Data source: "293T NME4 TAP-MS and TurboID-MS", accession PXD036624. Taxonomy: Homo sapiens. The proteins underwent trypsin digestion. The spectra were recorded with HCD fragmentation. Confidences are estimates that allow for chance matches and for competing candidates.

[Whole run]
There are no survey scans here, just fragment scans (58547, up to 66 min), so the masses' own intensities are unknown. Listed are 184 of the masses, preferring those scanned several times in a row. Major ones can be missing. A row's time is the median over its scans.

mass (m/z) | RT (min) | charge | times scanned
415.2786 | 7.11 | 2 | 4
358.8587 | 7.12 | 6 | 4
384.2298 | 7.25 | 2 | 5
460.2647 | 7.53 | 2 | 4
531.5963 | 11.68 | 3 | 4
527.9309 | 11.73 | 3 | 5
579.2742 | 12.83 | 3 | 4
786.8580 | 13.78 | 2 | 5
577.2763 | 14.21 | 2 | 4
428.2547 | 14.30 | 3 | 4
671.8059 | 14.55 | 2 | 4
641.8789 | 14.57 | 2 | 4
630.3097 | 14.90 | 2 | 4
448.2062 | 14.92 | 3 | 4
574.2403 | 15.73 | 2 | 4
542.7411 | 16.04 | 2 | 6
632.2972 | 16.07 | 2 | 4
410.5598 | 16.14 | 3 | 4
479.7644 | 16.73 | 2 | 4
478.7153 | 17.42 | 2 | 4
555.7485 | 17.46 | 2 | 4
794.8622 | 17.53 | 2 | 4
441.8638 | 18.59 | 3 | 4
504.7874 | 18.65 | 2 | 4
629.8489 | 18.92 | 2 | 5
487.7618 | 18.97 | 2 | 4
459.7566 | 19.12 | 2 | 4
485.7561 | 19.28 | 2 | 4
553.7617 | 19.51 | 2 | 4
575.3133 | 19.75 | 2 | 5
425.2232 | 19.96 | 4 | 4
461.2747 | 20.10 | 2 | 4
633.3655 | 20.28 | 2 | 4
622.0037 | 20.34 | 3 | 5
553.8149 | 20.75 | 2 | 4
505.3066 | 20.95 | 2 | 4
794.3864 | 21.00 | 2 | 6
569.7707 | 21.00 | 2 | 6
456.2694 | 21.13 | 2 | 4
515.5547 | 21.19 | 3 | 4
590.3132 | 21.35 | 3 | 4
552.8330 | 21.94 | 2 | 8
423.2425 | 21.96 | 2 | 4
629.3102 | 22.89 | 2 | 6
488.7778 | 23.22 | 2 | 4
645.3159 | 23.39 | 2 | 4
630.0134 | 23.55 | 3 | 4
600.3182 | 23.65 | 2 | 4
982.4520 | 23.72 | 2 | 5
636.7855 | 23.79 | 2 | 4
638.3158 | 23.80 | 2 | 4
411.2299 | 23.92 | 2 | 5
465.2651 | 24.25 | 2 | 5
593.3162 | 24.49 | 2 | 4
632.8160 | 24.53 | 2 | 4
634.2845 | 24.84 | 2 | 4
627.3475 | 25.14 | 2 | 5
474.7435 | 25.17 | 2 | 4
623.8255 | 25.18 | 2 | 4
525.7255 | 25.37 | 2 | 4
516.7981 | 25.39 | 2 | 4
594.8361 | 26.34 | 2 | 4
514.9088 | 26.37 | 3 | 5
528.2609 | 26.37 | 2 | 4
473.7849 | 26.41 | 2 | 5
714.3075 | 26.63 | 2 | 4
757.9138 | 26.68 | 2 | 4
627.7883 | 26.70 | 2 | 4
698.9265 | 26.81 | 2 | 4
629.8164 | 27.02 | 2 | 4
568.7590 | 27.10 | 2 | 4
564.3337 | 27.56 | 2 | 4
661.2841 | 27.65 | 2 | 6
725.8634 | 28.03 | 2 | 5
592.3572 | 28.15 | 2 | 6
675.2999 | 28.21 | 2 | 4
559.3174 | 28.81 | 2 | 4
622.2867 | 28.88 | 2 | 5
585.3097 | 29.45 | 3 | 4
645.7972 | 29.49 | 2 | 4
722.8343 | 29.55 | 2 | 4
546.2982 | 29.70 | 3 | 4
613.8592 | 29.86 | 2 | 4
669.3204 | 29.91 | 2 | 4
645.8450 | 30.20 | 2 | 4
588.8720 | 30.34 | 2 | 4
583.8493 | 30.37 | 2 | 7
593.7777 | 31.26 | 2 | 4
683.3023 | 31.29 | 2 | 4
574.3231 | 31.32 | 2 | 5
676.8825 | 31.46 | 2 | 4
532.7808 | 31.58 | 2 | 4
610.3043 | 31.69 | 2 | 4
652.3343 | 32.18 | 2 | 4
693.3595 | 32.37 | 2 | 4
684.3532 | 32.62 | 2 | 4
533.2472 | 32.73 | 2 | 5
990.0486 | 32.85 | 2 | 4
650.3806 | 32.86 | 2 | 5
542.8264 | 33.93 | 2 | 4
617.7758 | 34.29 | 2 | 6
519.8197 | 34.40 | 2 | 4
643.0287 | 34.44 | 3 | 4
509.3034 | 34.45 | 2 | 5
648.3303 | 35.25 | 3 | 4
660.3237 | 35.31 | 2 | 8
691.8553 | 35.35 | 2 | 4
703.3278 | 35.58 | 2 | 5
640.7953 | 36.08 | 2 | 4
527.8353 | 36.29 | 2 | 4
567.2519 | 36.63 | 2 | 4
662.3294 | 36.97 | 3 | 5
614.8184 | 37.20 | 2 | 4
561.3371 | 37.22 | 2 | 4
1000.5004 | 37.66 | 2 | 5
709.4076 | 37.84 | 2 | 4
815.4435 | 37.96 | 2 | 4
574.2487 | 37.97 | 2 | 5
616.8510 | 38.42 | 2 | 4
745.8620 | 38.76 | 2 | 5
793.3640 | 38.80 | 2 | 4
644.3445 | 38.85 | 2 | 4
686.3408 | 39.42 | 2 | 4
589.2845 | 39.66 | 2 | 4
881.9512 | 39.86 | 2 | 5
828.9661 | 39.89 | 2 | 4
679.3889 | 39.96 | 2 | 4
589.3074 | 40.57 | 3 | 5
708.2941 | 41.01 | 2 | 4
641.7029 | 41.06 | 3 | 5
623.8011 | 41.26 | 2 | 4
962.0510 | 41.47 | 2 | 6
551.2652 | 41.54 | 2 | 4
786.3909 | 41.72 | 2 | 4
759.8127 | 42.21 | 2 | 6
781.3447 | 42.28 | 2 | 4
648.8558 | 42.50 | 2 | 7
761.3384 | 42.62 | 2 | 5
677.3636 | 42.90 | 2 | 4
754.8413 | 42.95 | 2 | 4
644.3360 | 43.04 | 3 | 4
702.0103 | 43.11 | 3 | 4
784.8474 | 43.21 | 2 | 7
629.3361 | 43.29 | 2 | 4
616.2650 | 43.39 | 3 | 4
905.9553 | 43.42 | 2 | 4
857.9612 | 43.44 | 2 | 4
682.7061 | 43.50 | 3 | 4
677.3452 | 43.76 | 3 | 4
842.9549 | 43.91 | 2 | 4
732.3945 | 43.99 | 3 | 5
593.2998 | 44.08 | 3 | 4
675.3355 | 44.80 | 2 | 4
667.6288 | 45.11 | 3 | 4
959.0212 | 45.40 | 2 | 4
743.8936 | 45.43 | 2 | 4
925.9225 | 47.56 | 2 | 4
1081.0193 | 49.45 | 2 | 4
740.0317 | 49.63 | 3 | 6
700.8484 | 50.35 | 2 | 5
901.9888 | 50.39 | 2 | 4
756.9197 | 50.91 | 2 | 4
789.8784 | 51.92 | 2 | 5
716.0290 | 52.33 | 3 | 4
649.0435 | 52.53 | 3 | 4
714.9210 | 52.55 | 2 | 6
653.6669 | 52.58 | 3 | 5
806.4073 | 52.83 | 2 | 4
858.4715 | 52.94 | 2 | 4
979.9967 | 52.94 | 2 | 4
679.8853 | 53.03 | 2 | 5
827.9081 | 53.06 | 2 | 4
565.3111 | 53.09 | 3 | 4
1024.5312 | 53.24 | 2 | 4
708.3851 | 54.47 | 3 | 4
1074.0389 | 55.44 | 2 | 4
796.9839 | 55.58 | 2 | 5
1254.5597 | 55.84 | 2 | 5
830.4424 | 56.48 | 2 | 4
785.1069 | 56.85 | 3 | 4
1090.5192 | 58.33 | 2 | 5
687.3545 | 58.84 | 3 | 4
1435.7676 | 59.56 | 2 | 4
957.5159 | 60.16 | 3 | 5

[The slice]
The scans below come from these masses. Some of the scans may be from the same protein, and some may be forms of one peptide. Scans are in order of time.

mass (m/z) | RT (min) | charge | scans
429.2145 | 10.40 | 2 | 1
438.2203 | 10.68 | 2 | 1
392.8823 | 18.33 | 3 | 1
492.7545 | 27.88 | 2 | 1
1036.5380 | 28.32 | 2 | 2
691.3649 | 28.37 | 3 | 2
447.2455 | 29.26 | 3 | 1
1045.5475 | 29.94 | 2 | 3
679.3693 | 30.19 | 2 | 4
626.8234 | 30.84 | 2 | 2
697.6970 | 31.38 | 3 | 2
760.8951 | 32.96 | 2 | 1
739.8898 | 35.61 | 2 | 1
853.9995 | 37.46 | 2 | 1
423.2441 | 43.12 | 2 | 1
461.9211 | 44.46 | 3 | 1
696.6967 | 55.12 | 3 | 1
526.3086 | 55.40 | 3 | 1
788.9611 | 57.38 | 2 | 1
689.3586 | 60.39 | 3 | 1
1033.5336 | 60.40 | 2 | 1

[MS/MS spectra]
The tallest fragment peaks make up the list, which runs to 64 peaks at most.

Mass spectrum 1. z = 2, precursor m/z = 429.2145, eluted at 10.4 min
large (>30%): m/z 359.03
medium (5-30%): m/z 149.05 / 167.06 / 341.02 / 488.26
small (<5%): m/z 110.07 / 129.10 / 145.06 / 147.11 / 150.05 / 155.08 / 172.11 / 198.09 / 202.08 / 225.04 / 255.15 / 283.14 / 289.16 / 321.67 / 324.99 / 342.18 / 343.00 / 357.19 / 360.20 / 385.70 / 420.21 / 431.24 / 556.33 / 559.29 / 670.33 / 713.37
Assignment: SGAT[Dehydrated]AGAAGGR
Reliability: 85%
Fragment annotation:
- b2, 145.06
- b3-H2O, 198.09
- y3, 289.16
- y8^2, 321.67
- y9^2, 357.19
- y4, 360.20
- y10^2, 385.70
- prec-H2O^2, 420.21
- y5, 431.24
- y6, 488.26
- y7, 559.29
- y9, 713.37

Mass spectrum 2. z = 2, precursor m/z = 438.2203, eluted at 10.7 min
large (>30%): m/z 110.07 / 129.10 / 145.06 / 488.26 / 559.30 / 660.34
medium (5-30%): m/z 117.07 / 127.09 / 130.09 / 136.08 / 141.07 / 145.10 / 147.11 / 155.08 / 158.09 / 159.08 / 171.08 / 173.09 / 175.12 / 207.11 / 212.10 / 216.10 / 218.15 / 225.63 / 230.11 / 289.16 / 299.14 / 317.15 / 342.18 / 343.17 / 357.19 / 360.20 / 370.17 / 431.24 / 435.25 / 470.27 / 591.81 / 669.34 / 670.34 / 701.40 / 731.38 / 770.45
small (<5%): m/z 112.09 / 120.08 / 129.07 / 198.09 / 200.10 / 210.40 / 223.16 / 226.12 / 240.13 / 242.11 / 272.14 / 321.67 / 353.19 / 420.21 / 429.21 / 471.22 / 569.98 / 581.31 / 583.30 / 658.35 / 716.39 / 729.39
Against scan 1, this peptide measures about 18.01 Da heavier. Shared peaks include scan 1's b2, y3, y4, y5, y6 and y7. Shifted by that mass: that scan's y9 to 731.38.
Assignment: SGATAGAAGGR
Reliability: 99%
Fragment annotation:
- imm(R-NH3), 112.09
- a2, 117.07
- int(GA), 129.07
- b2, 145.06
- int(AT-CO), 145.10
- int(AT-H2O), 155.08
- y1-NH3, 158.09
- int(AT), 173.09
- y1, 175.12
- b3-H2O, 198.09
- int(AGA), 200.10
- int(GAT-H2O), 212.10
- b3, 216.10
- int(GAT), 230.11
- y3-NH3, 272.14
- y3, 289.16
- b4-H2O, 299.14
- b4, 317.15
- y8-H2O^2, 321.67
- y4-NH3, 343.17
- y9-H2O^2, 357.19
- y4, 360.20
- b5-H2O, 370.17
- prec-H2O^2, 429.21
- y5, 431.24
- y6, 488.26
- y7, 559.30
- y8, 660.34
- y9, 731.38

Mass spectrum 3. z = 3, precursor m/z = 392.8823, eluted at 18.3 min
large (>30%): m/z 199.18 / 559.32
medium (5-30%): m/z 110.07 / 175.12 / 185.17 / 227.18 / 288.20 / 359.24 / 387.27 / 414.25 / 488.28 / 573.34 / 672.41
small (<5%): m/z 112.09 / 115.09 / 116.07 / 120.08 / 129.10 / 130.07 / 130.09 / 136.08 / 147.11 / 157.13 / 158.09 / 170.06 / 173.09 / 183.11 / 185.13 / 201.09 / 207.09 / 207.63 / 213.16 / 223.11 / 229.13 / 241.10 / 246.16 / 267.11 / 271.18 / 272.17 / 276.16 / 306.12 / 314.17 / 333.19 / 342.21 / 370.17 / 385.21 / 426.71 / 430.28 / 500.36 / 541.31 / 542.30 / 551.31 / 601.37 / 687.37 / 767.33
Assignment: [Delta:H(2)C(2)]-QMQVLHPAAR
Reliability: 35%
Fragment annotation:
- imm(H), 110.07
- imm(R-NH3), 112.09
- y1-NH3, 158.09
- y1, 175.12
- y4^2, 207.63
- y2-NH3, 229.13
- y2, 246.16
- y5^2, 276.16
- y4, 414.25
- y5, 551.31

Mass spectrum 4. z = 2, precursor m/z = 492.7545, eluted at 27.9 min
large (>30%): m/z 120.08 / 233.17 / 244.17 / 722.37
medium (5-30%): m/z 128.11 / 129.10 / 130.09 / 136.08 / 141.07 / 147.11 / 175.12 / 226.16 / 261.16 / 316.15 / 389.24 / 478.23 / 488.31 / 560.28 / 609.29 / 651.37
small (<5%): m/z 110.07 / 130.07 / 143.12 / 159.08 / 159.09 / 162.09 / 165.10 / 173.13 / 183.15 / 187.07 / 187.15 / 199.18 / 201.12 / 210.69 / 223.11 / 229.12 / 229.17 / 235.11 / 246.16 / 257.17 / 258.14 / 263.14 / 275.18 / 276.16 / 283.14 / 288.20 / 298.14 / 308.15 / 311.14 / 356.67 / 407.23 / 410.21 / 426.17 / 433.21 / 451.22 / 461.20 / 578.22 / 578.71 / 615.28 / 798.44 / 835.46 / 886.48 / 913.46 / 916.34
Assignment: ADFYVLEK
Reliability: 99%
Fragment annotation:
- imm(F), 120.08
- y1-H2O, 129.10
- y1-NH3, 130.09
- imm(Y), 136.08
- y1, 147.11
- a2, 159.08
- b2, 187.07
- y2-H2O, 258.14
- y2, 276.16
- y3, 389.24
- int(FYV), 410.21
- int(DFY), 426.17
- y4, 488.31
- y5, 651.37
- y6, 798.44
- y7, 913.46

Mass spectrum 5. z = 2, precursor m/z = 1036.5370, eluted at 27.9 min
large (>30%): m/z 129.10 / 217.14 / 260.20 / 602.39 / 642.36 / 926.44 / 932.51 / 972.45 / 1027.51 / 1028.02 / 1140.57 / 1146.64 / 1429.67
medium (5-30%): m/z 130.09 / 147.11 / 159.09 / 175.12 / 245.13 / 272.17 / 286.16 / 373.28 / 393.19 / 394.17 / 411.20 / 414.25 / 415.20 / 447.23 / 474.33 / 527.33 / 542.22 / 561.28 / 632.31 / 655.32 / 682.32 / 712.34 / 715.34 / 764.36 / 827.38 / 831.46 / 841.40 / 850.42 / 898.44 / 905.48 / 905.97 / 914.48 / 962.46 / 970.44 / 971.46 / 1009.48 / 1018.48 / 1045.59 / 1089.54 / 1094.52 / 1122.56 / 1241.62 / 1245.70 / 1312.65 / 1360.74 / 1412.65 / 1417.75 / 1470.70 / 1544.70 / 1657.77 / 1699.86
Assignment: MIQD[Dehydrated]GKGDVTITNDGATILK
Reliability: 85%
Fragment annotation:
- y1-H2O, 129.10
- y1-NH3, 130.09
- y1, 147.11
- a2, 217.14
- b2, 245.13
- y2, 260.20
- y3, 373.28
- int(QD[Dehydrated]GK), 411.20
- y4, 474.33
- y6, 602.39
- b6, 655.32
- b7, 712.34
- b15^2, 764.36
- b8, 827.38
- y8, 831.46
- b17-H2O^2, 841.40
- a9, 898.44
- y18-H2O^2, 905.48
- y18-NH3^2, 905.97
- y18^2, 914.48
- b9, 926.44
- y9, 932.51
- b10-H2O, 1009.48
- prec-NH3^2, 1028.02
- y10, 1045.59
- b11-H2O, 1122.56
- b11, 1140.57
- y11, 1146.64
- b12, 1241.62
- y12, 1245.70
- y13, 1360.74
- y14, 1417.75
- b14, 1470.70

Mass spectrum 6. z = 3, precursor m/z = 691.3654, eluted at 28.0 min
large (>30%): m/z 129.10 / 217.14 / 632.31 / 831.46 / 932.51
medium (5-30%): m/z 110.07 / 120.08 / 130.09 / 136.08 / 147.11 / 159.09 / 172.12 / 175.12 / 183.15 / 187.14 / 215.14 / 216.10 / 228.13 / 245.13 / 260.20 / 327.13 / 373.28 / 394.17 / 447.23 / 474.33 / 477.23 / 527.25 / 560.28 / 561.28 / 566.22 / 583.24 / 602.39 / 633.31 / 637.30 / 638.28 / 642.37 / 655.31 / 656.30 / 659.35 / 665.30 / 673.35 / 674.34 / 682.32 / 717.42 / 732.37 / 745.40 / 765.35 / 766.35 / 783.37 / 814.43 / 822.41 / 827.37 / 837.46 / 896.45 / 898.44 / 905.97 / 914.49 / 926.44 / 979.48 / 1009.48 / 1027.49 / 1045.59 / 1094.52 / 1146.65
Assignment: MIQD[Dehydrated]GKGDVTITNDGATILK
Reliability: 45%
Other possibilities: MIQDGKGD[Dehydrated]VTITNDGATILK 45%
The fragments leave the site open.
Fragment annotation for the first candidate:
- y1-H2O, 129.10
- y1-NH3, 130.09
- y1, 147.11
- y3^2, 187.14
- int(TI), 215.14
- int(TN), 216.10
- a2, 217.14
- b2, 245.13
- y2, 260.20
- y3, 373.28
- y4, 474.33
- y6, 602.39
- y7, 717.42
- y8-NH3, 814.43
- b8, 827.37
- y8, 831.46
- b18-NH3^2, 898.44
- y18-NH3^2, 905.97
- b9, 926.44
- y9, 932.51
- b10-H2O, 1009.48
- b10, 1027.49
- y10, 1045.59
- y11, 1146.65

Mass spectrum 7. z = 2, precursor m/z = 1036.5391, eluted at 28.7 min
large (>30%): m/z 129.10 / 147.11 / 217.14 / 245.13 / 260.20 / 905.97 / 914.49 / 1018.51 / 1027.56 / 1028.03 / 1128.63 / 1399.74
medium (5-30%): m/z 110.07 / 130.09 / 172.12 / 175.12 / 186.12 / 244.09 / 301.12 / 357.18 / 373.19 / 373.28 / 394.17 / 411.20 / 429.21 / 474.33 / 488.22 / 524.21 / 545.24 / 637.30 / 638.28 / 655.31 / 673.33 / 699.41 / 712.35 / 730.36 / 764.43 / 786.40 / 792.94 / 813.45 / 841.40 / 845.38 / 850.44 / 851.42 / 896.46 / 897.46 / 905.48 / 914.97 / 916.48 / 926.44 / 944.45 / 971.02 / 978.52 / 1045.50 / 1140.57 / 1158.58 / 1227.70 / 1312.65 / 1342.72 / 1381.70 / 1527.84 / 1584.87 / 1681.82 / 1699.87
Same precursor as scan 5. A modification may sit on another residue here, which would move the fragments between the two sites. Shared peaks include that scan's b2, y1, y2, y3 and y4.
Assignment: MIQDGKGDVTITND[Dehydrated]GATILK
Reliability: 80%
Fragment annotation:
- y1-H2O, 129.10
- y1-NH3, 130.09
- y1, 147.11
- int(GK), 186.12
- a2, 217.14
- int(QD), 244.09
- b2, 245.13
- y2, 260.20
- int(QDG), 301.12
- int(IQD), 357.18
- b3, 373.19
- y3, 373.28
- int(QDGK), 429.21
- y4, 474.33
- b4, 488.22
- b5, 545.24
- b6, 673.33
- y7, 699.41
- b7-H2O, 712.35
- b7, 730.36
- y15^2, 764.43
- y16^2, 792.94
- y8, 813.45
- b17-H2O^2, 841.40
- b8, 845.38
- y17^2, 850.44
- y9-NH3, 897.46
- y18-H2O^2, 905.48
- y18-NH3^2, 905.97
- y9, 914.49
- b9-H2O, 926.44
- b9, 944.45
- y19^2, 971.02
- prec-NH3^2, 1028.03
- b10, 1045.50
- y11, 1128.63
- b11-H2O, 1140.57
- b11, 1158.58
- y12, 1227.70
- y13, 1342.72
- y14, 1399.74
- y15, 1527.84
- y16, 1584.87
- y17, 1699.87

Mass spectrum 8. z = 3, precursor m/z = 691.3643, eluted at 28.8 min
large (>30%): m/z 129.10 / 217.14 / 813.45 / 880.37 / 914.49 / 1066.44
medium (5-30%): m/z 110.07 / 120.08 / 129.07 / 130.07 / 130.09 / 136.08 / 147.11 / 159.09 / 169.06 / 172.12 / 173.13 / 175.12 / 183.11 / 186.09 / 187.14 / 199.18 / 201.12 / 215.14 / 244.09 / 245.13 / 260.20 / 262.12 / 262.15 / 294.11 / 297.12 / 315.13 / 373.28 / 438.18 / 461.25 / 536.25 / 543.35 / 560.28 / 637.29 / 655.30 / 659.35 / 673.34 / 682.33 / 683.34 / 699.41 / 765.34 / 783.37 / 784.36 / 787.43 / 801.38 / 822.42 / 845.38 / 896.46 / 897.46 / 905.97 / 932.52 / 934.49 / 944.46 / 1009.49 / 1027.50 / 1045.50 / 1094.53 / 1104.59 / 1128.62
Assignment: MIQDGKGDVTITNDGAT[Dehydrated]ILK
Reliability: 45%
Other possibilities: MIQDGKGDVTITND[Dehydrated]GATILK 40%
The fragments leave the site open.
Fragment annotation for the first candidate:
- int(GA), 129.07
- y1-H2O, 129.10
- y1-NH3, 130.09
- y1, 147.11
- int(VT-CO), 173.13
- int(VT-H2O), 183.11
- y3^2, 187.14
- int(VT), 201.12
- int(TI), 215.14
- a2, 217.14
- int(QD), 244.09
- b2, 245.13
- y2, 260.20
- y3, 373.28
- b6, 673.34
- y7, 699.41
- y8, 813.45
- b8, 845.38
- y18-NH3^2, 905.97
- y9, 914.49
- b9, 944.46
- b10-H2O, 1027.50
- b10, 1045.50
- y11, 1128.62

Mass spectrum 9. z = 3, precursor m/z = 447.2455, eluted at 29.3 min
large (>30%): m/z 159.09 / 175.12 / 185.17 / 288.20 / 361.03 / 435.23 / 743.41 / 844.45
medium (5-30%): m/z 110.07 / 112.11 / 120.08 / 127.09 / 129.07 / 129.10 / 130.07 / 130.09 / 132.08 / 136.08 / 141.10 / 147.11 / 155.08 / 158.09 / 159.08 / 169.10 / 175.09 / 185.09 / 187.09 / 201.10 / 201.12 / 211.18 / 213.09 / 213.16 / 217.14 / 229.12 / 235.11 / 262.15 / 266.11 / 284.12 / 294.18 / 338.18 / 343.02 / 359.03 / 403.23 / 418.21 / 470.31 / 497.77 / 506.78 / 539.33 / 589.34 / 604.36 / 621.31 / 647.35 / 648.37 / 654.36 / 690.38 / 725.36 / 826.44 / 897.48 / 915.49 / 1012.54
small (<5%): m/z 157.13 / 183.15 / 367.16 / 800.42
Assignment: VIDPATAT[Dehydrated]SVDLR
Reliability: 60%
Other possibilities: VIDPAT[Dehydrated]ATSVDLR 15%
The fragments leave the site open.
Fragment annotation for the first candidate:
- int(AT[Dehydrated]-CO), 127.09
- int(PA-CO), 141.10
- int(AT[Dehydrated]), 155.08
- y1-NH3, 158.09
- int(PA), 169.10
- y1, 175.12
- int(DP-CO), 185.09
- a2, 185.17
- int(ID-CO), 201.12
- int(DP), 213.09
- b2, 213.16
- int(ID), 229.12
- int(DPA), 284.12
- y2, 288.20
- y3, 403.23
- y10-H2O^2, 497.77
- y10^2, 506.78
- y5, 589.34
- y6-H2O, 654.36
- y7, 743.41
- y8-H2O, 826.44
- y8, 844.45
- y9-H2O, 897.48
- y9, 915.49
- y10, 1012.54

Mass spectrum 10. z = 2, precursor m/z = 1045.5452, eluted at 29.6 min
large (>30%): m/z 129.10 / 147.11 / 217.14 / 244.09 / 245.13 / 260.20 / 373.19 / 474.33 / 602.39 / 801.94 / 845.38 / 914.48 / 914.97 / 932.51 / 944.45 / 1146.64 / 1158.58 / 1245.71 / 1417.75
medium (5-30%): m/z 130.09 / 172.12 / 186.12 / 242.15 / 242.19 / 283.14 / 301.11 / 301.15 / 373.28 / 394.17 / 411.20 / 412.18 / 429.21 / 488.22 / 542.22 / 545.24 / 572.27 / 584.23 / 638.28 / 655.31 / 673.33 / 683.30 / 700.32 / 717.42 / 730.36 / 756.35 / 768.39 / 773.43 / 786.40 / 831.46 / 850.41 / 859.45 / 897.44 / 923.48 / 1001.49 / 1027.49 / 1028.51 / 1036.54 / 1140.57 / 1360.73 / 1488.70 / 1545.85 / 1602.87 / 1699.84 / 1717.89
Compared with scan 5, this peptide measures about 18.02 Da heavier. Recurring here: that scan's y4, y6, y8, y9, y11, y12, y13 and y14. Shifted by that mass: scan 5's b7 to 730.36, b8 to 845.38, b9 to 944.45, b11 to 1158.58, b14 to 1488.70.
Assignment: MIQDGKGDVTITNDGATILK
Reliability: 99%
Fragment annotation:
- y1-H2O, 129.10
- y1-NH3, 130.09
- y1, 147.11
- int(GK), 186.12
- a2, 217.14
- int(IQ), 242.15
- y2-H2O, 242.19
- int(QD), 244.09
- b2, 245.13
- y2, 260.20
- int(QDG), 301.11
- int(DGK), 301.15
- b3, 373.19
- y3, 373.28
- int(QDGK), 429.21
- y4, 474.33
- b4, 488.22
- b5, 545.24
- y6, 602.39
- y7, 717.42
- b7, 730.36
- y15^2, 773.43
- y16^2, 801.94
- y8, 831.46
- b8, 845.38
- b17-H2O^2, 850.41
- y17^2, 859.45
- y18-H2O^2, 914.48
- y18-NH3^2, 914.97
- y18^2, 923.48
- y9, 932.51
- b9, 944.45
- b10-H2O, 1027.49
- prec-H2O^2, 1036.54
- b11-H2O, 1140.57
- y11, 1146.64
- b11, 1158.58
- y12, 1245.71
- y13, 1360.73
- y14, 1417.75
- b14, 1488.70
- y15, 1545.85
- y16, 1602.87
- y17, 1717.89

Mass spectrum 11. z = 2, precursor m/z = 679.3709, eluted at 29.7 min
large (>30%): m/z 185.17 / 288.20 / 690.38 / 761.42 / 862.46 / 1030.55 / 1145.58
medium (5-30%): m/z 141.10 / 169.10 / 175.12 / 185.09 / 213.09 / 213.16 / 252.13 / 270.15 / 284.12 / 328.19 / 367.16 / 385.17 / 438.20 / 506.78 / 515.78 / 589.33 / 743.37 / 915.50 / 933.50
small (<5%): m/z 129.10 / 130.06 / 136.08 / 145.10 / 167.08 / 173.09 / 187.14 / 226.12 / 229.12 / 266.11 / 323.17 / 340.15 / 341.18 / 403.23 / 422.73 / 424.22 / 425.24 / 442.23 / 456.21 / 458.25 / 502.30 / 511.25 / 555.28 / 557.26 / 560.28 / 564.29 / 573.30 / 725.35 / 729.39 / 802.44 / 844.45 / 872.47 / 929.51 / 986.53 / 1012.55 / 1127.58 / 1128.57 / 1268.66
Assignment: VIDPATATSVDLR
Reliability: 99%
Fragment annotation:
- int(PA-CO), 141.10
- int(AT-CO), 145.10
- int(PA), 169.10
- int(AT), 173.09
- y1, 175.12
- int(DP-CO), 185.09
- a2, 185.17
- int(DP), 213.09
- b2, 213.16
- int(ID), 229.12
- int(PAT-H2O), 252.13
- int(PAT), 270.15
- int(DPA), 284.12
- y2, 288.20
- b3, 328.19
- int(PATA), 341.18
- int(DPAT), 385.17
- y3, 403.23
- y8-H2O^2, 422.73
- b4, 425.24
- int(PATAT), 442.23
- y9-H2O^2, 458.25
- y4, 502.30
- y10-H2O^2, 506.78
- y10^2, 515.78
- y11-H2O^2, 564.29
- y5, 589.33
- y6, 690.38
- y7, 761.42
- y8-H2O, 844.45
- y8, 862.46
- y9, 933.50
- y10-H2O, 1012.55
- y10, 1030.55
- y11, 1145.58

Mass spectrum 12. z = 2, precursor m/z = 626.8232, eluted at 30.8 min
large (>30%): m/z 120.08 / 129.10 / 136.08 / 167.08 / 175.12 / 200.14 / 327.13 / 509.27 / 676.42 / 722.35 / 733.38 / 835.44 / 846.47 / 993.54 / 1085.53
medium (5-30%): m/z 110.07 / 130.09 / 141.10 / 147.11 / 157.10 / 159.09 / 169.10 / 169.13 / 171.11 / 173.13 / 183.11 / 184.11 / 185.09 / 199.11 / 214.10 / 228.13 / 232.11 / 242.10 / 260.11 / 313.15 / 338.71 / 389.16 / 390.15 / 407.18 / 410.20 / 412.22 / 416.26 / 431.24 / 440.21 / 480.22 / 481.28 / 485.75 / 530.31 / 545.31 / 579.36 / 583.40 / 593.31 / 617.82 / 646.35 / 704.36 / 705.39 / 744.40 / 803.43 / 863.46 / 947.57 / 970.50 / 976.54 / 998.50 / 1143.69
Assignment: QMFLSTELQR
Reliability: 99%
Fragment annotation:
- imm(F), 120.08
- y1, 175.12
- a2, 232.11
- b2-H2O, 242.10
- b2, 260.11
- b3-H2O, 389.16
- b3-NH3, 390.15
- b3, 407.18
- y3, 416.26
- y4, 545.31
- prec-H2O^2, 617.82
- y5, 646.35
- y6, 733.38
- y7, 846.47
- y8, 993.54
Likely interfering peptide: NLPPSGAVPVTGIPPHVVK (3+), giving y1 147.11, b2 228.13, b5 509.27, y5 579.36, y6 676.42, y9 947.57, y11 1143.69

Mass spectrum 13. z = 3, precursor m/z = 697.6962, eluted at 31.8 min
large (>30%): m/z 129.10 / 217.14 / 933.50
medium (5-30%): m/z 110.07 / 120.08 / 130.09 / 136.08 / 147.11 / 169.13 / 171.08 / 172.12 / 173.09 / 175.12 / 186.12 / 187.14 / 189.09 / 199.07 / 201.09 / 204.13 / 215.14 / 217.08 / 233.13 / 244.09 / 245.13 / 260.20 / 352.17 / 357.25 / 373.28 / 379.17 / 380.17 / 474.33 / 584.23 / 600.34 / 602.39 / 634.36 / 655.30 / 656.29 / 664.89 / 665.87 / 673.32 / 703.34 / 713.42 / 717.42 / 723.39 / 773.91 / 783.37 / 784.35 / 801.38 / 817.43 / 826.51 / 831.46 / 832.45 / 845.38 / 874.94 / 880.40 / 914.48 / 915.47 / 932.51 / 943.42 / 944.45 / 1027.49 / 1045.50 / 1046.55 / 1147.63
Against scan 10, the neutral mass is about 0.99 Da heavier. Recurring here: scan 10's b8, b9, y1, y2, y3, y4, y6 and y7. Shifted by that mass, divided by the ion's charge: that scan's y8 to 832.45, y9 to 933.50, y11 to 1147.63, y15^2 to 773.91.
Assignment: MIQDGKGDVTITN[Deamidated]DGATILK
Reliability: 90%
Fragment annotation:
- y1-H2O, 129.10
- y1-NH3, 130.09
- y1, 147.11
- int(AT), 173.09
- int(GK), 186.12
- y3^2, 187.14
- int(TN[Deamidated]-CO), 189.09
- int(TN[Deamidated]-H2O), 199.07
- int(TI), 215.14
- int(TN[Deamidated]), 217.08
- a2, 217.14
- int(QD), 244.09
- b2, 245.13
- y2, 260.20
- y3, 373.28
- y4, 474.33
- y6, 602.39
- y7, 717.42
- y15^2, 773.91
- y8, 832.45
- b8, 845.38
- y9-H2O, 915.47
- y9, 933.50
- b9, 944.45
- b10-H2O, 1027.49
- b10, 1045.50
- y11, 1147.63

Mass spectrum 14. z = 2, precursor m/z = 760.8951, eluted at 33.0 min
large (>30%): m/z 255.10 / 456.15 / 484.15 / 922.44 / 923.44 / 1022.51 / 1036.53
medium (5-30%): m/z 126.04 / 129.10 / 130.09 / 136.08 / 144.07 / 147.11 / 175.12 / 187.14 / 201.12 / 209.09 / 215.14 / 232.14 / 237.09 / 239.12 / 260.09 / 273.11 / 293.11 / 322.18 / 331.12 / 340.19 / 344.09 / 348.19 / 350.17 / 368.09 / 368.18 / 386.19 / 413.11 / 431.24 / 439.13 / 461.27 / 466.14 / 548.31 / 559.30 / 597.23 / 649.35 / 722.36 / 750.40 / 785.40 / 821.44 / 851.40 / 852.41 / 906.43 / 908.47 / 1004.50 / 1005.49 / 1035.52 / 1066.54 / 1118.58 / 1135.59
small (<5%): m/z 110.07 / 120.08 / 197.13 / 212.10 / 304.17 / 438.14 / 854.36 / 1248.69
Assignment: [Acetyl]-ETLLNSATTSLNSK
Reliability: 80%
Fragment annotation:
- y1-H2O, 129.10
- y1-NH3, 130.09
- a1, 144.07
- y1, 147.11
- b2-H2O, 255.10
- b2, 273.11
- y3, 348.19
- b3-H2O, 368.18
- b3, 386.19
- y4, 461.27
- y5, 548.31
- y11-H2O^2, 559.30
- y6, 649.35
- y7, 750.40
- y8, 821.44
- y9, 908.47
- y10-H2O, 1004.50
- y10-NH3, 1005.49
- y10, 1022.51
- y11-NH3, 1118.58
- y11, 1135.59

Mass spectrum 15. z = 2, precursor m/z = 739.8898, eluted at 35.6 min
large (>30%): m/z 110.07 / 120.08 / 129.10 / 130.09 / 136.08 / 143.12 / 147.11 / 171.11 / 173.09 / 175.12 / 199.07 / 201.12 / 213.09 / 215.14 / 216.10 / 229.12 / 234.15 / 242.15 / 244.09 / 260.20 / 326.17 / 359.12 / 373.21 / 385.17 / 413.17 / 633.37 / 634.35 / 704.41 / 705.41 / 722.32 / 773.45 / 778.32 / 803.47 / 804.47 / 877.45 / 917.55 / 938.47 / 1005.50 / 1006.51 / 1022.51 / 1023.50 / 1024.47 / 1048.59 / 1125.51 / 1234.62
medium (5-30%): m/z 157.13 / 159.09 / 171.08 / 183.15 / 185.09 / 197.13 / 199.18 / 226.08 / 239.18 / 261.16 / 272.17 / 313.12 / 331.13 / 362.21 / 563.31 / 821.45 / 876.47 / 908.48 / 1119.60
Assignment: ETLLNSATTSLNSK
Reliability: 90%
Fragment annotation:
- y1-H2O, 129.10
- y1-NH3, 130.09
- y1, 147.11
- b2-H2O, 213.09
- y2, 234.15
- b3-H2O, 326.17
- y8, 821.45
- y9, 908.48
- y10-NH3, 1005.50
- y10, 1022.51

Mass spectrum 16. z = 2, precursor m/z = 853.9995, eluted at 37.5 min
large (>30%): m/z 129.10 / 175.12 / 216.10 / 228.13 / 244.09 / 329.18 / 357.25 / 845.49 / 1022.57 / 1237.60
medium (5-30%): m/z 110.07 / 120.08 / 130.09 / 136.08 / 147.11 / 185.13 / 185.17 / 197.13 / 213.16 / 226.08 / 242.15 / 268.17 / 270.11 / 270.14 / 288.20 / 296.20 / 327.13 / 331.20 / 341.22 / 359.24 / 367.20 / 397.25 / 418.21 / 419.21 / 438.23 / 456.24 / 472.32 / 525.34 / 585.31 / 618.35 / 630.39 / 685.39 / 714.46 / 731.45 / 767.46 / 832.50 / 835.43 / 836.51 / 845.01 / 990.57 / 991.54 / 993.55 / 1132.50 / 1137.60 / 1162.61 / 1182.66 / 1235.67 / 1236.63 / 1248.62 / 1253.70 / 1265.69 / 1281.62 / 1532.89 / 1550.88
Assignment: RALIAGGGAPEIELALR
Reliability: 99%
Fragment annotation:
- y1, 175.12
- int(IAG), 242.15
- y2, 288.20
- y3, 359.24
- y4, 472.32
- b5, 525.34
- b13^2, 618.35
- y6, 714.46
- b9, 767.46
- prec-H2O^2, 845.01
- prec-NH3^2, 845.49
- b11, 993.55
- y12, 1182.66
- b13, 1235.67
- y13, 1253.70
- b16, 1532.89
- y16, 1550.88

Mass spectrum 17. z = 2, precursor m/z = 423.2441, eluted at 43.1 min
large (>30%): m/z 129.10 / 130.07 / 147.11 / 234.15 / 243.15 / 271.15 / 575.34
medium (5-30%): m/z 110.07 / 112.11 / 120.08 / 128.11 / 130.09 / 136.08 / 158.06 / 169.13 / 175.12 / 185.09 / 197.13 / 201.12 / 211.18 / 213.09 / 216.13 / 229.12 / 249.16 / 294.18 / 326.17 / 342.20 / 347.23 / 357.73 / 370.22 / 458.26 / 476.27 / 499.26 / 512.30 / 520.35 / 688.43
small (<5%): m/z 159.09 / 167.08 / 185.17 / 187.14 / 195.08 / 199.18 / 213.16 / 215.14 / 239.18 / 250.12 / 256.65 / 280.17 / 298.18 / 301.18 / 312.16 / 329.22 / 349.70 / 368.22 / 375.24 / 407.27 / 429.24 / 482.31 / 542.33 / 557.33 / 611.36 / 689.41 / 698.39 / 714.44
Assignment: [Delta:H(2)C(2)]-MLVELSK
Reliability: 90%
Fragment annotation:
- y1-H2O, 129.10
- a1, 130.07
- y1-NH3, 130.09
- y1, 147.11
- b1, 158.06
- int(LV-CO), 185.17
- int(LS), 201.12
- int(LV), 213.16
- y2-H2O, 216.13
- int(VE), 229.12
- y2, 234.15
- a2, 243.15
- b2, 271.15
- y3-H2O, 329.22
- int(LVE), 342.20
- y3, 347.23
- b3, 370.22
- int(VELS), 429.24
- y4-H2O, 458.26
- y4, 476.27
- b4, 499.26
- y5-H2O, 557.33
- y5, 575.34
- y6, 688.43

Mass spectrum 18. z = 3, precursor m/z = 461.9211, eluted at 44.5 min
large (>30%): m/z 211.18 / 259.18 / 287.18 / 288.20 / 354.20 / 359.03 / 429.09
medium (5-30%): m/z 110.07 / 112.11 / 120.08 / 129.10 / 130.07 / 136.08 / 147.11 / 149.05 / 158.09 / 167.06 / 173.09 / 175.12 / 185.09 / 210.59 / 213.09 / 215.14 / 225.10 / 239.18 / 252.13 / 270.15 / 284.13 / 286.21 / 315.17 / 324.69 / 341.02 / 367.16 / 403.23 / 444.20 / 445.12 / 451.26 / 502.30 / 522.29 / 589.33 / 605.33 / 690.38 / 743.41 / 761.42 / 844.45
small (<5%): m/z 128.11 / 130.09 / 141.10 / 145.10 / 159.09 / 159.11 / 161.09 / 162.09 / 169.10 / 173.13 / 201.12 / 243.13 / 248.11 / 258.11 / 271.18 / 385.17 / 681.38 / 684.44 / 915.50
Against scan 11, this peptide measures about 26.01 Da heavier. Recurring here: scan 11's y1, y2, y3, y4, y5, y6 and y7. Shifted by that mass: scan 11's b2 to 239.18, b3 to 354.20, b4 to 451.26.
Assignment: [Delta:H(2)C(2)]-VIDPATATSVDLR
Reliability: 90%
Fragment annotation:
- y1-NH3, 158.09
- y1, 175.12
- a2, 211.18
- b2, 239.18
- int(PAT-H2O), 252.13
- int(PAT), 270.15
- y2-NH3, 271.18
- int(DPA), 284.13
- y2, 288.20
- b3, 354.20
- int(DPAT), 385.17
- y3, 403.23
- b4, 451.26
- y4, 502.30
- b5, 522.29
- y5, 589.33
- b6-H2O, 605.33
- y6, 690.38
- y7-H2O, 743.41
- y7, 761.42
- y8-H2O, 844.45
- y9-H2O, 915.50

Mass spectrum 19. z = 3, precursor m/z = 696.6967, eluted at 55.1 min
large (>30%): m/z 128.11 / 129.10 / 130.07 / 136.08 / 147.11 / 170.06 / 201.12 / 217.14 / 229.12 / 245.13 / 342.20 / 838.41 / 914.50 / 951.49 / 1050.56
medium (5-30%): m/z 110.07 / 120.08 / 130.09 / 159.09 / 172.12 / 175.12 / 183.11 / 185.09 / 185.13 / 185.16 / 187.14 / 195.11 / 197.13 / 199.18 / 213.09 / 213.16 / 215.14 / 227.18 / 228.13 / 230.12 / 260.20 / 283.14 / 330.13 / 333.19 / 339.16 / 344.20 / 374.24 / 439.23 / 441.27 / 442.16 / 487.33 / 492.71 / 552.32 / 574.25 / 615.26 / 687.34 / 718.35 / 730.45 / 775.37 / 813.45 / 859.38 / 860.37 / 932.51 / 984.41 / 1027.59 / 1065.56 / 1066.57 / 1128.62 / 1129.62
Assignment: M[Oxidation]IQDGKGDVTITNDGAT[Dehydrated]ILK
Reliability: 20%
Other possibilities: M[Oxidation]IQDGKGDVTITND[Dehydrated]GATILK 15%
The fragments leave the site open.
Fragment annotation for the first candidate:
- y1-H2O, 129.10
- y1-NH3, 130.09
- y1, 147.11
- y3^2, 187.14
- b2-CH4SO, 197.13
- y2, 260.20
- y8, 813.45
- y9, 914.50
- y11, 1128.62

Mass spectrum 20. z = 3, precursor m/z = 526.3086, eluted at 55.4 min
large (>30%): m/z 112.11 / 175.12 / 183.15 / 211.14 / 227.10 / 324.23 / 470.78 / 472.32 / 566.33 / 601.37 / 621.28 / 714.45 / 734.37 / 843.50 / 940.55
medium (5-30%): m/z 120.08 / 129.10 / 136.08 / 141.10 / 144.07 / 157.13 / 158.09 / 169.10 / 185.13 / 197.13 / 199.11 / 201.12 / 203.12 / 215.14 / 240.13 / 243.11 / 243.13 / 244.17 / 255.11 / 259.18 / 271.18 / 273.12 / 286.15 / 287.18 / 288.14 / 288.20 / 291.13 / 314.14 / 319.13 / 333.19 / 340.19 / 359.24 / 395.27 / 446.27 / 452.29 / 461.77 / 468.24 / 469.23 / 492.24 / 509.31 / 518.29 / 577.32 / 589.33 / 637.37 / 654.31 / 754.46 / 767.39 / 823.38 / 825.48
Relative to scan 16, this peptide measures about 130.08 Da lighter. Shared peaks include scan 16's y1, y2, y3, y4 and y6. Moved by the same mass: scan 16's b5 to 395.27 (b4 here), b9 to 637.37 (b8 here).
Assignment: [Delta:H(2)C(2)]-ALIAGGGAPEIELALR
Reliability: 90%
Fragment annotation:
- int(AP-CO), 141.10
- int(IA-CO), 157.13
- y1-NH3, 158.09
- int(AP), 169.10
- y1, 175.12
- a2, 183.15
- int(IA), 185.13
- int(PE-CO), 199.11
- b2, 211.14
- int(EI-CO), 215.14
- int(PE), 227.10
- int(AGGG), 243.11
- int(EI), 243.13
- y2-NH3, 271.18
- y2, 288.20
- b3, 324.23
- int(PEI), 340.19
- y3, 359.24
- b4, 395.27
- b5, 452.29
- y8-H2O^2, 461.77
- int(PEIE), 469.23
- y8^2, 470.78
- y4, 472.32
- b6, 509.31
- b7, 566.33
- y5, 601.37
- b8, 637.37
- y6, 714.45
- y7-H2O, 825.48
- y7, 843.50
- y8, 940.55

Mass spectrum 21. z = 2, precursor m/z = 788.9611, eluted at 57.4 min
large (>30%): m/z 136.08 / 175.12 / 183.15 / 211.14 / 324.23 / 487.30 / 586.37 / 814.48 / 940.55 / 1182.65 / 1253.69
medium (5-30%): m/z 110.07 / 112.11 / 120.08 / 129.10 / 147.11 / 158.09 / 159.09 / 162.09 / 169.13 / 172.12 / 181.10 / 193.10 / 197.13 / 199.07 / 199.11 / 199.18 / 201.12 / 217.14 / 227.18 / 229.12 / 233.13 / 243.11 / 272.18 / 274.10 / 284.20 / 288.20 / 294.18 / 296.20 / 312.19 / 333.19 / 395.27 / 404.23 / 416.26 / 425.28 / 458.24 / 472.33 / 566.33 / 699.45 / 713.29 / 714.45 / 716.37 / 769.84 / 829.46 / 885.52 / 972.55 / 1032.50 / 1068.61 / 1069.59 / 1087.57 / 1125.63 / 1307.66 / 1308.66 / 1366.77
Same neutral mass as scan 20, at another charge, but 2 min later. The peaks in common include scan 20's b3, b4, b7, y1, y2, y4, y6 and y8.
Assignment: [Delta:H(2)C(2)]-ALIAGGGAPEIELALR
Reliability: 85%
Fragment annotation:
- y1-NH3, 158.09
- y1, 175.12
- a2, 183.15
- int(LI-CO), 199.18
- b2, 211.14
- int(LI), 227.18
- int(AGGG), 243.11
- y2, 288.20
- b3, 324.23
- b4, 395.27
- y4, 472.33
- b7, 566.33
- y6, 714.45
- y8, 940.55
- y10, 1068.61
- b12-H2O, 1087.57
- y11, 1125.63
- y12, 1182.65
- y13, 1253.69
- y14, 1366.77

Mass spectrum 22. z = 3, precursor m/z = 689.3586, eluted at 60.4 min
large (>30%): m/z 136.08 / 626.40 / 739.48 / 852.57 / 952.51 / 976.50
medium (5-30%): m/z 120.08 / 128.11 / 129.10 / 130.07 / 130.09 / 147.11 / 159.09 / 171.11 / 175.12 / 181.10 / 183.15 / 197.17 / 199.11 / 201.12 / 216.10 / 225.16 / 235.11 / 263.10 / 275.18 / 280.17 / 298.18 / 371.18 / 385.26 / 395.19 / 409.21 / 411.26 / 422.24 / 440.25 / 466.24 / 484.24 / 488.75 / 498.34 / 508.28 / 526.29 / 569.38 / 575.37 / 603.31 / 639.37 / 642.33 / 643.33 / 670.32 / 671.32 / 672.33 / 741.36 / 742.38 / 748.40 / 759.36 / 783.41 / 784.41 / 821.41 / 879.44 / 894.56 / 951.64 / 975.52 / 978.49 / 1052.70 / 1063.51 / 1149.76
Assignment: [Delta:H(2)C(2)]-VVSQYSSLLSPMSVNAVMK
Reliability: 40%
Fragment annotation:
- y1-H2O, 129.10
- y1-NH3, 130.09
- imm(Y), 136.08
- y1, 147.11
- a2, 197.17
- b2, 225.16
- int(LSP-H2O), 280.17
- int(LSP), 298.18
- int(LLSP), 411.26
- b4-H2O, 422.24
- b4, 440.25
- y9^2, 488.75
- b5, 603.31
- b6-H2O, 672.33
- y7, 748.40
- y8, 879.44
- y9, 976.50

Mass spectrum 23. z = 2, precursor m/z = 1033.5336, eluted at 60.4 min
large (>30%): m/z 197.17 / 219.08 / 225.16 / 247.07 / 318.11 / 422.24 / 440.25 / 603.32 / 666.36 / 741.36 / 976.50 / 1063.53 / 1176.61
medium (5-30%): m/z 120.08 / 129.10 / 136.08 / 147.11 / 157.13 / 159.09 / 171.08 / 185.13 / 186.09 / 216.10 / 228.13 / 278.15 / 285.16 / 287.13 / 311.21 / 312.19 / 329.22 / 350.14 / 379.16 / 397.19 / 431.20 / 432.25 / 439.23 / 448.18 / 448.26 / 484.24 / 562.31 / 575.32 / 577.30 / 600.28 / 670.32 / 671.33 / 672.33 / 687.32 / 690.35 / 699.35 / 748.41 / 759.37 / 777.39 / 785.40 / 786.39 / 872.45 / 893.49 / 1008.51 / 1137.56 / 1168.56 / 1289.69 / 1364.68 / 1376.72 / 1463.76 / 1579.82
Assignment: [Delta:H(2)C(2)]-VVSQYSSLLSPMSVNAVMK
Reliability: 90%
Fragment annotation:
- y1-H2O, 129.10
- imm(Y), 136.08
- y1, 147.11
- int(NA), 186.09
- a2, 197.17
- int(SQ), 216.10
- int(MS), 219.08
- b2, 225.16
- y2, 278.15
- int(VNA), 285.16
- b3, 312.19
- int(SQY), 379.16
- b4-H2O, 422.24
- b4, 440.25
- y4, 448.26
- y5, 562.31
- a5, 575.32
- int(PMSVNA), 600.28
- b5, 603.32
- b6-H2O, 672.33
- b6, 690.35
- y7, 748.41
- b7-H2O, 759.37
- b8-H2O, 872.45
- y9, 976.50
- y10, 1063.53
- y11, 1176.61
- y12, 1289.69
- y14, 1463.76

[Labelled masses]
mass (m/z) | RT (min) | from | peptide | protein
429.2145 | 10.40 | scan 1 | SGAT[Dehydrated]AGAAGGR | CCT4
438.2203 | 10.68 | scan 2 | SGATAGAAGGR | CCT4
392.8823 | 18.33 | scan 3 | [Delta:H(2)C(2)]-QMQVLHPAAR (only a guess) | CCT4, if the peptide is right
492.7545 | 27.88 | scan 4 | ADFYVLEK | TEFM
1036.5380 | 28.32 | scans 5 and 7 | MIQD[Dehydrated]GKGDVTITNDGATILK | CCT4
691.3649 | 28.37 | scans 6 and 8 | MIQDGKGDVTITNDGAT[Dehydrated]ILK (site uncertain) | CCT4
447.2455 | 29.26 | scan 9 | VIDPATAT[Dehydrated]SVDLR (uncertain) | CCT4, if the peptide is right
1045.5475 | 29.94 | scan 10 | MIQDGKGDVTITNDGATILK | CCT4
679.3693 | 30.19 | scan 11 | VIDPATATSVDLR | CCT4
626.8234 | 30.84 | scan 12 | QMFLSTELQR | TEFM
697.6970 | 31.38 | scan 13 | MIQDGKGDVTITN[Deamidated]DGATILK | CCT4
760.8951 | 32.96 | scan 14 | [Acetyl]-ETLLNSATTSLNSK (uncertain) | CCT4, if the peptide is right
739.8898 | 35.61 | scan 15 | ETLLNSATTSLNSK | CCT4
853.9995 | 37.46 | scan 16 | RALIAGGGAPEIELALR | CCT4
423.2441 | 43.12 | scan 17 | [Delta:H(2)C(2)]-MLVELSK | CCT4
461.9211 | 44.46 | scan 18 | [Delta:H(2)C(2)]-VIDPATATSVDLR | CCT4
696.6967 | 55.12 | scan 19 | M[Oxidation]IQDGKGDVTITNDGAT[Dehydrated]ILK (only a guess) | CCT4, if the peptide is right
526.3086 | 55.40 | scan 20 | [Delta:H(2)C(2)]-ALIAGGGAPEIELALR | CCT4
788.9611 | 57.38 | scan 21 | [Delta:H(2)C(2)]-ALIAGGGAPEIELALR | CCT4
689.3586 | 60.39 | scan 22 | [Delta:H(2)C(2)]-VVSQYSSLLSPMSVNAVMK (only a guess) | CCT4, if the peptide is right
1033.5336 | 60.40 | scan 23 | [Delta:H(2)C(2)]-VVSQYSSLLSPMSVNAVMK | CCT4

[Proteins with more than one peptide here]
- Scans 1, 2, 5, 6, 8, 10, 11, 13, 15, 16, 17, 18, 20, 21 and 23: 8 peptides of T-complex protein 1 subunit delta (CCT4, P50991). These scans cover residues 9-19, 60-79, 90-96, 161-206 and 419-435 of its 539 residues. Scans 3, 7, 9, 14, 19 and 22 may belong here too.
- Scans 4 and 12: 2 peptides of Transcription elongation factor, mitochondrial (TEFM, Q96QE5). These scans cover residues 226-233 and 327-336 of its 360 residues.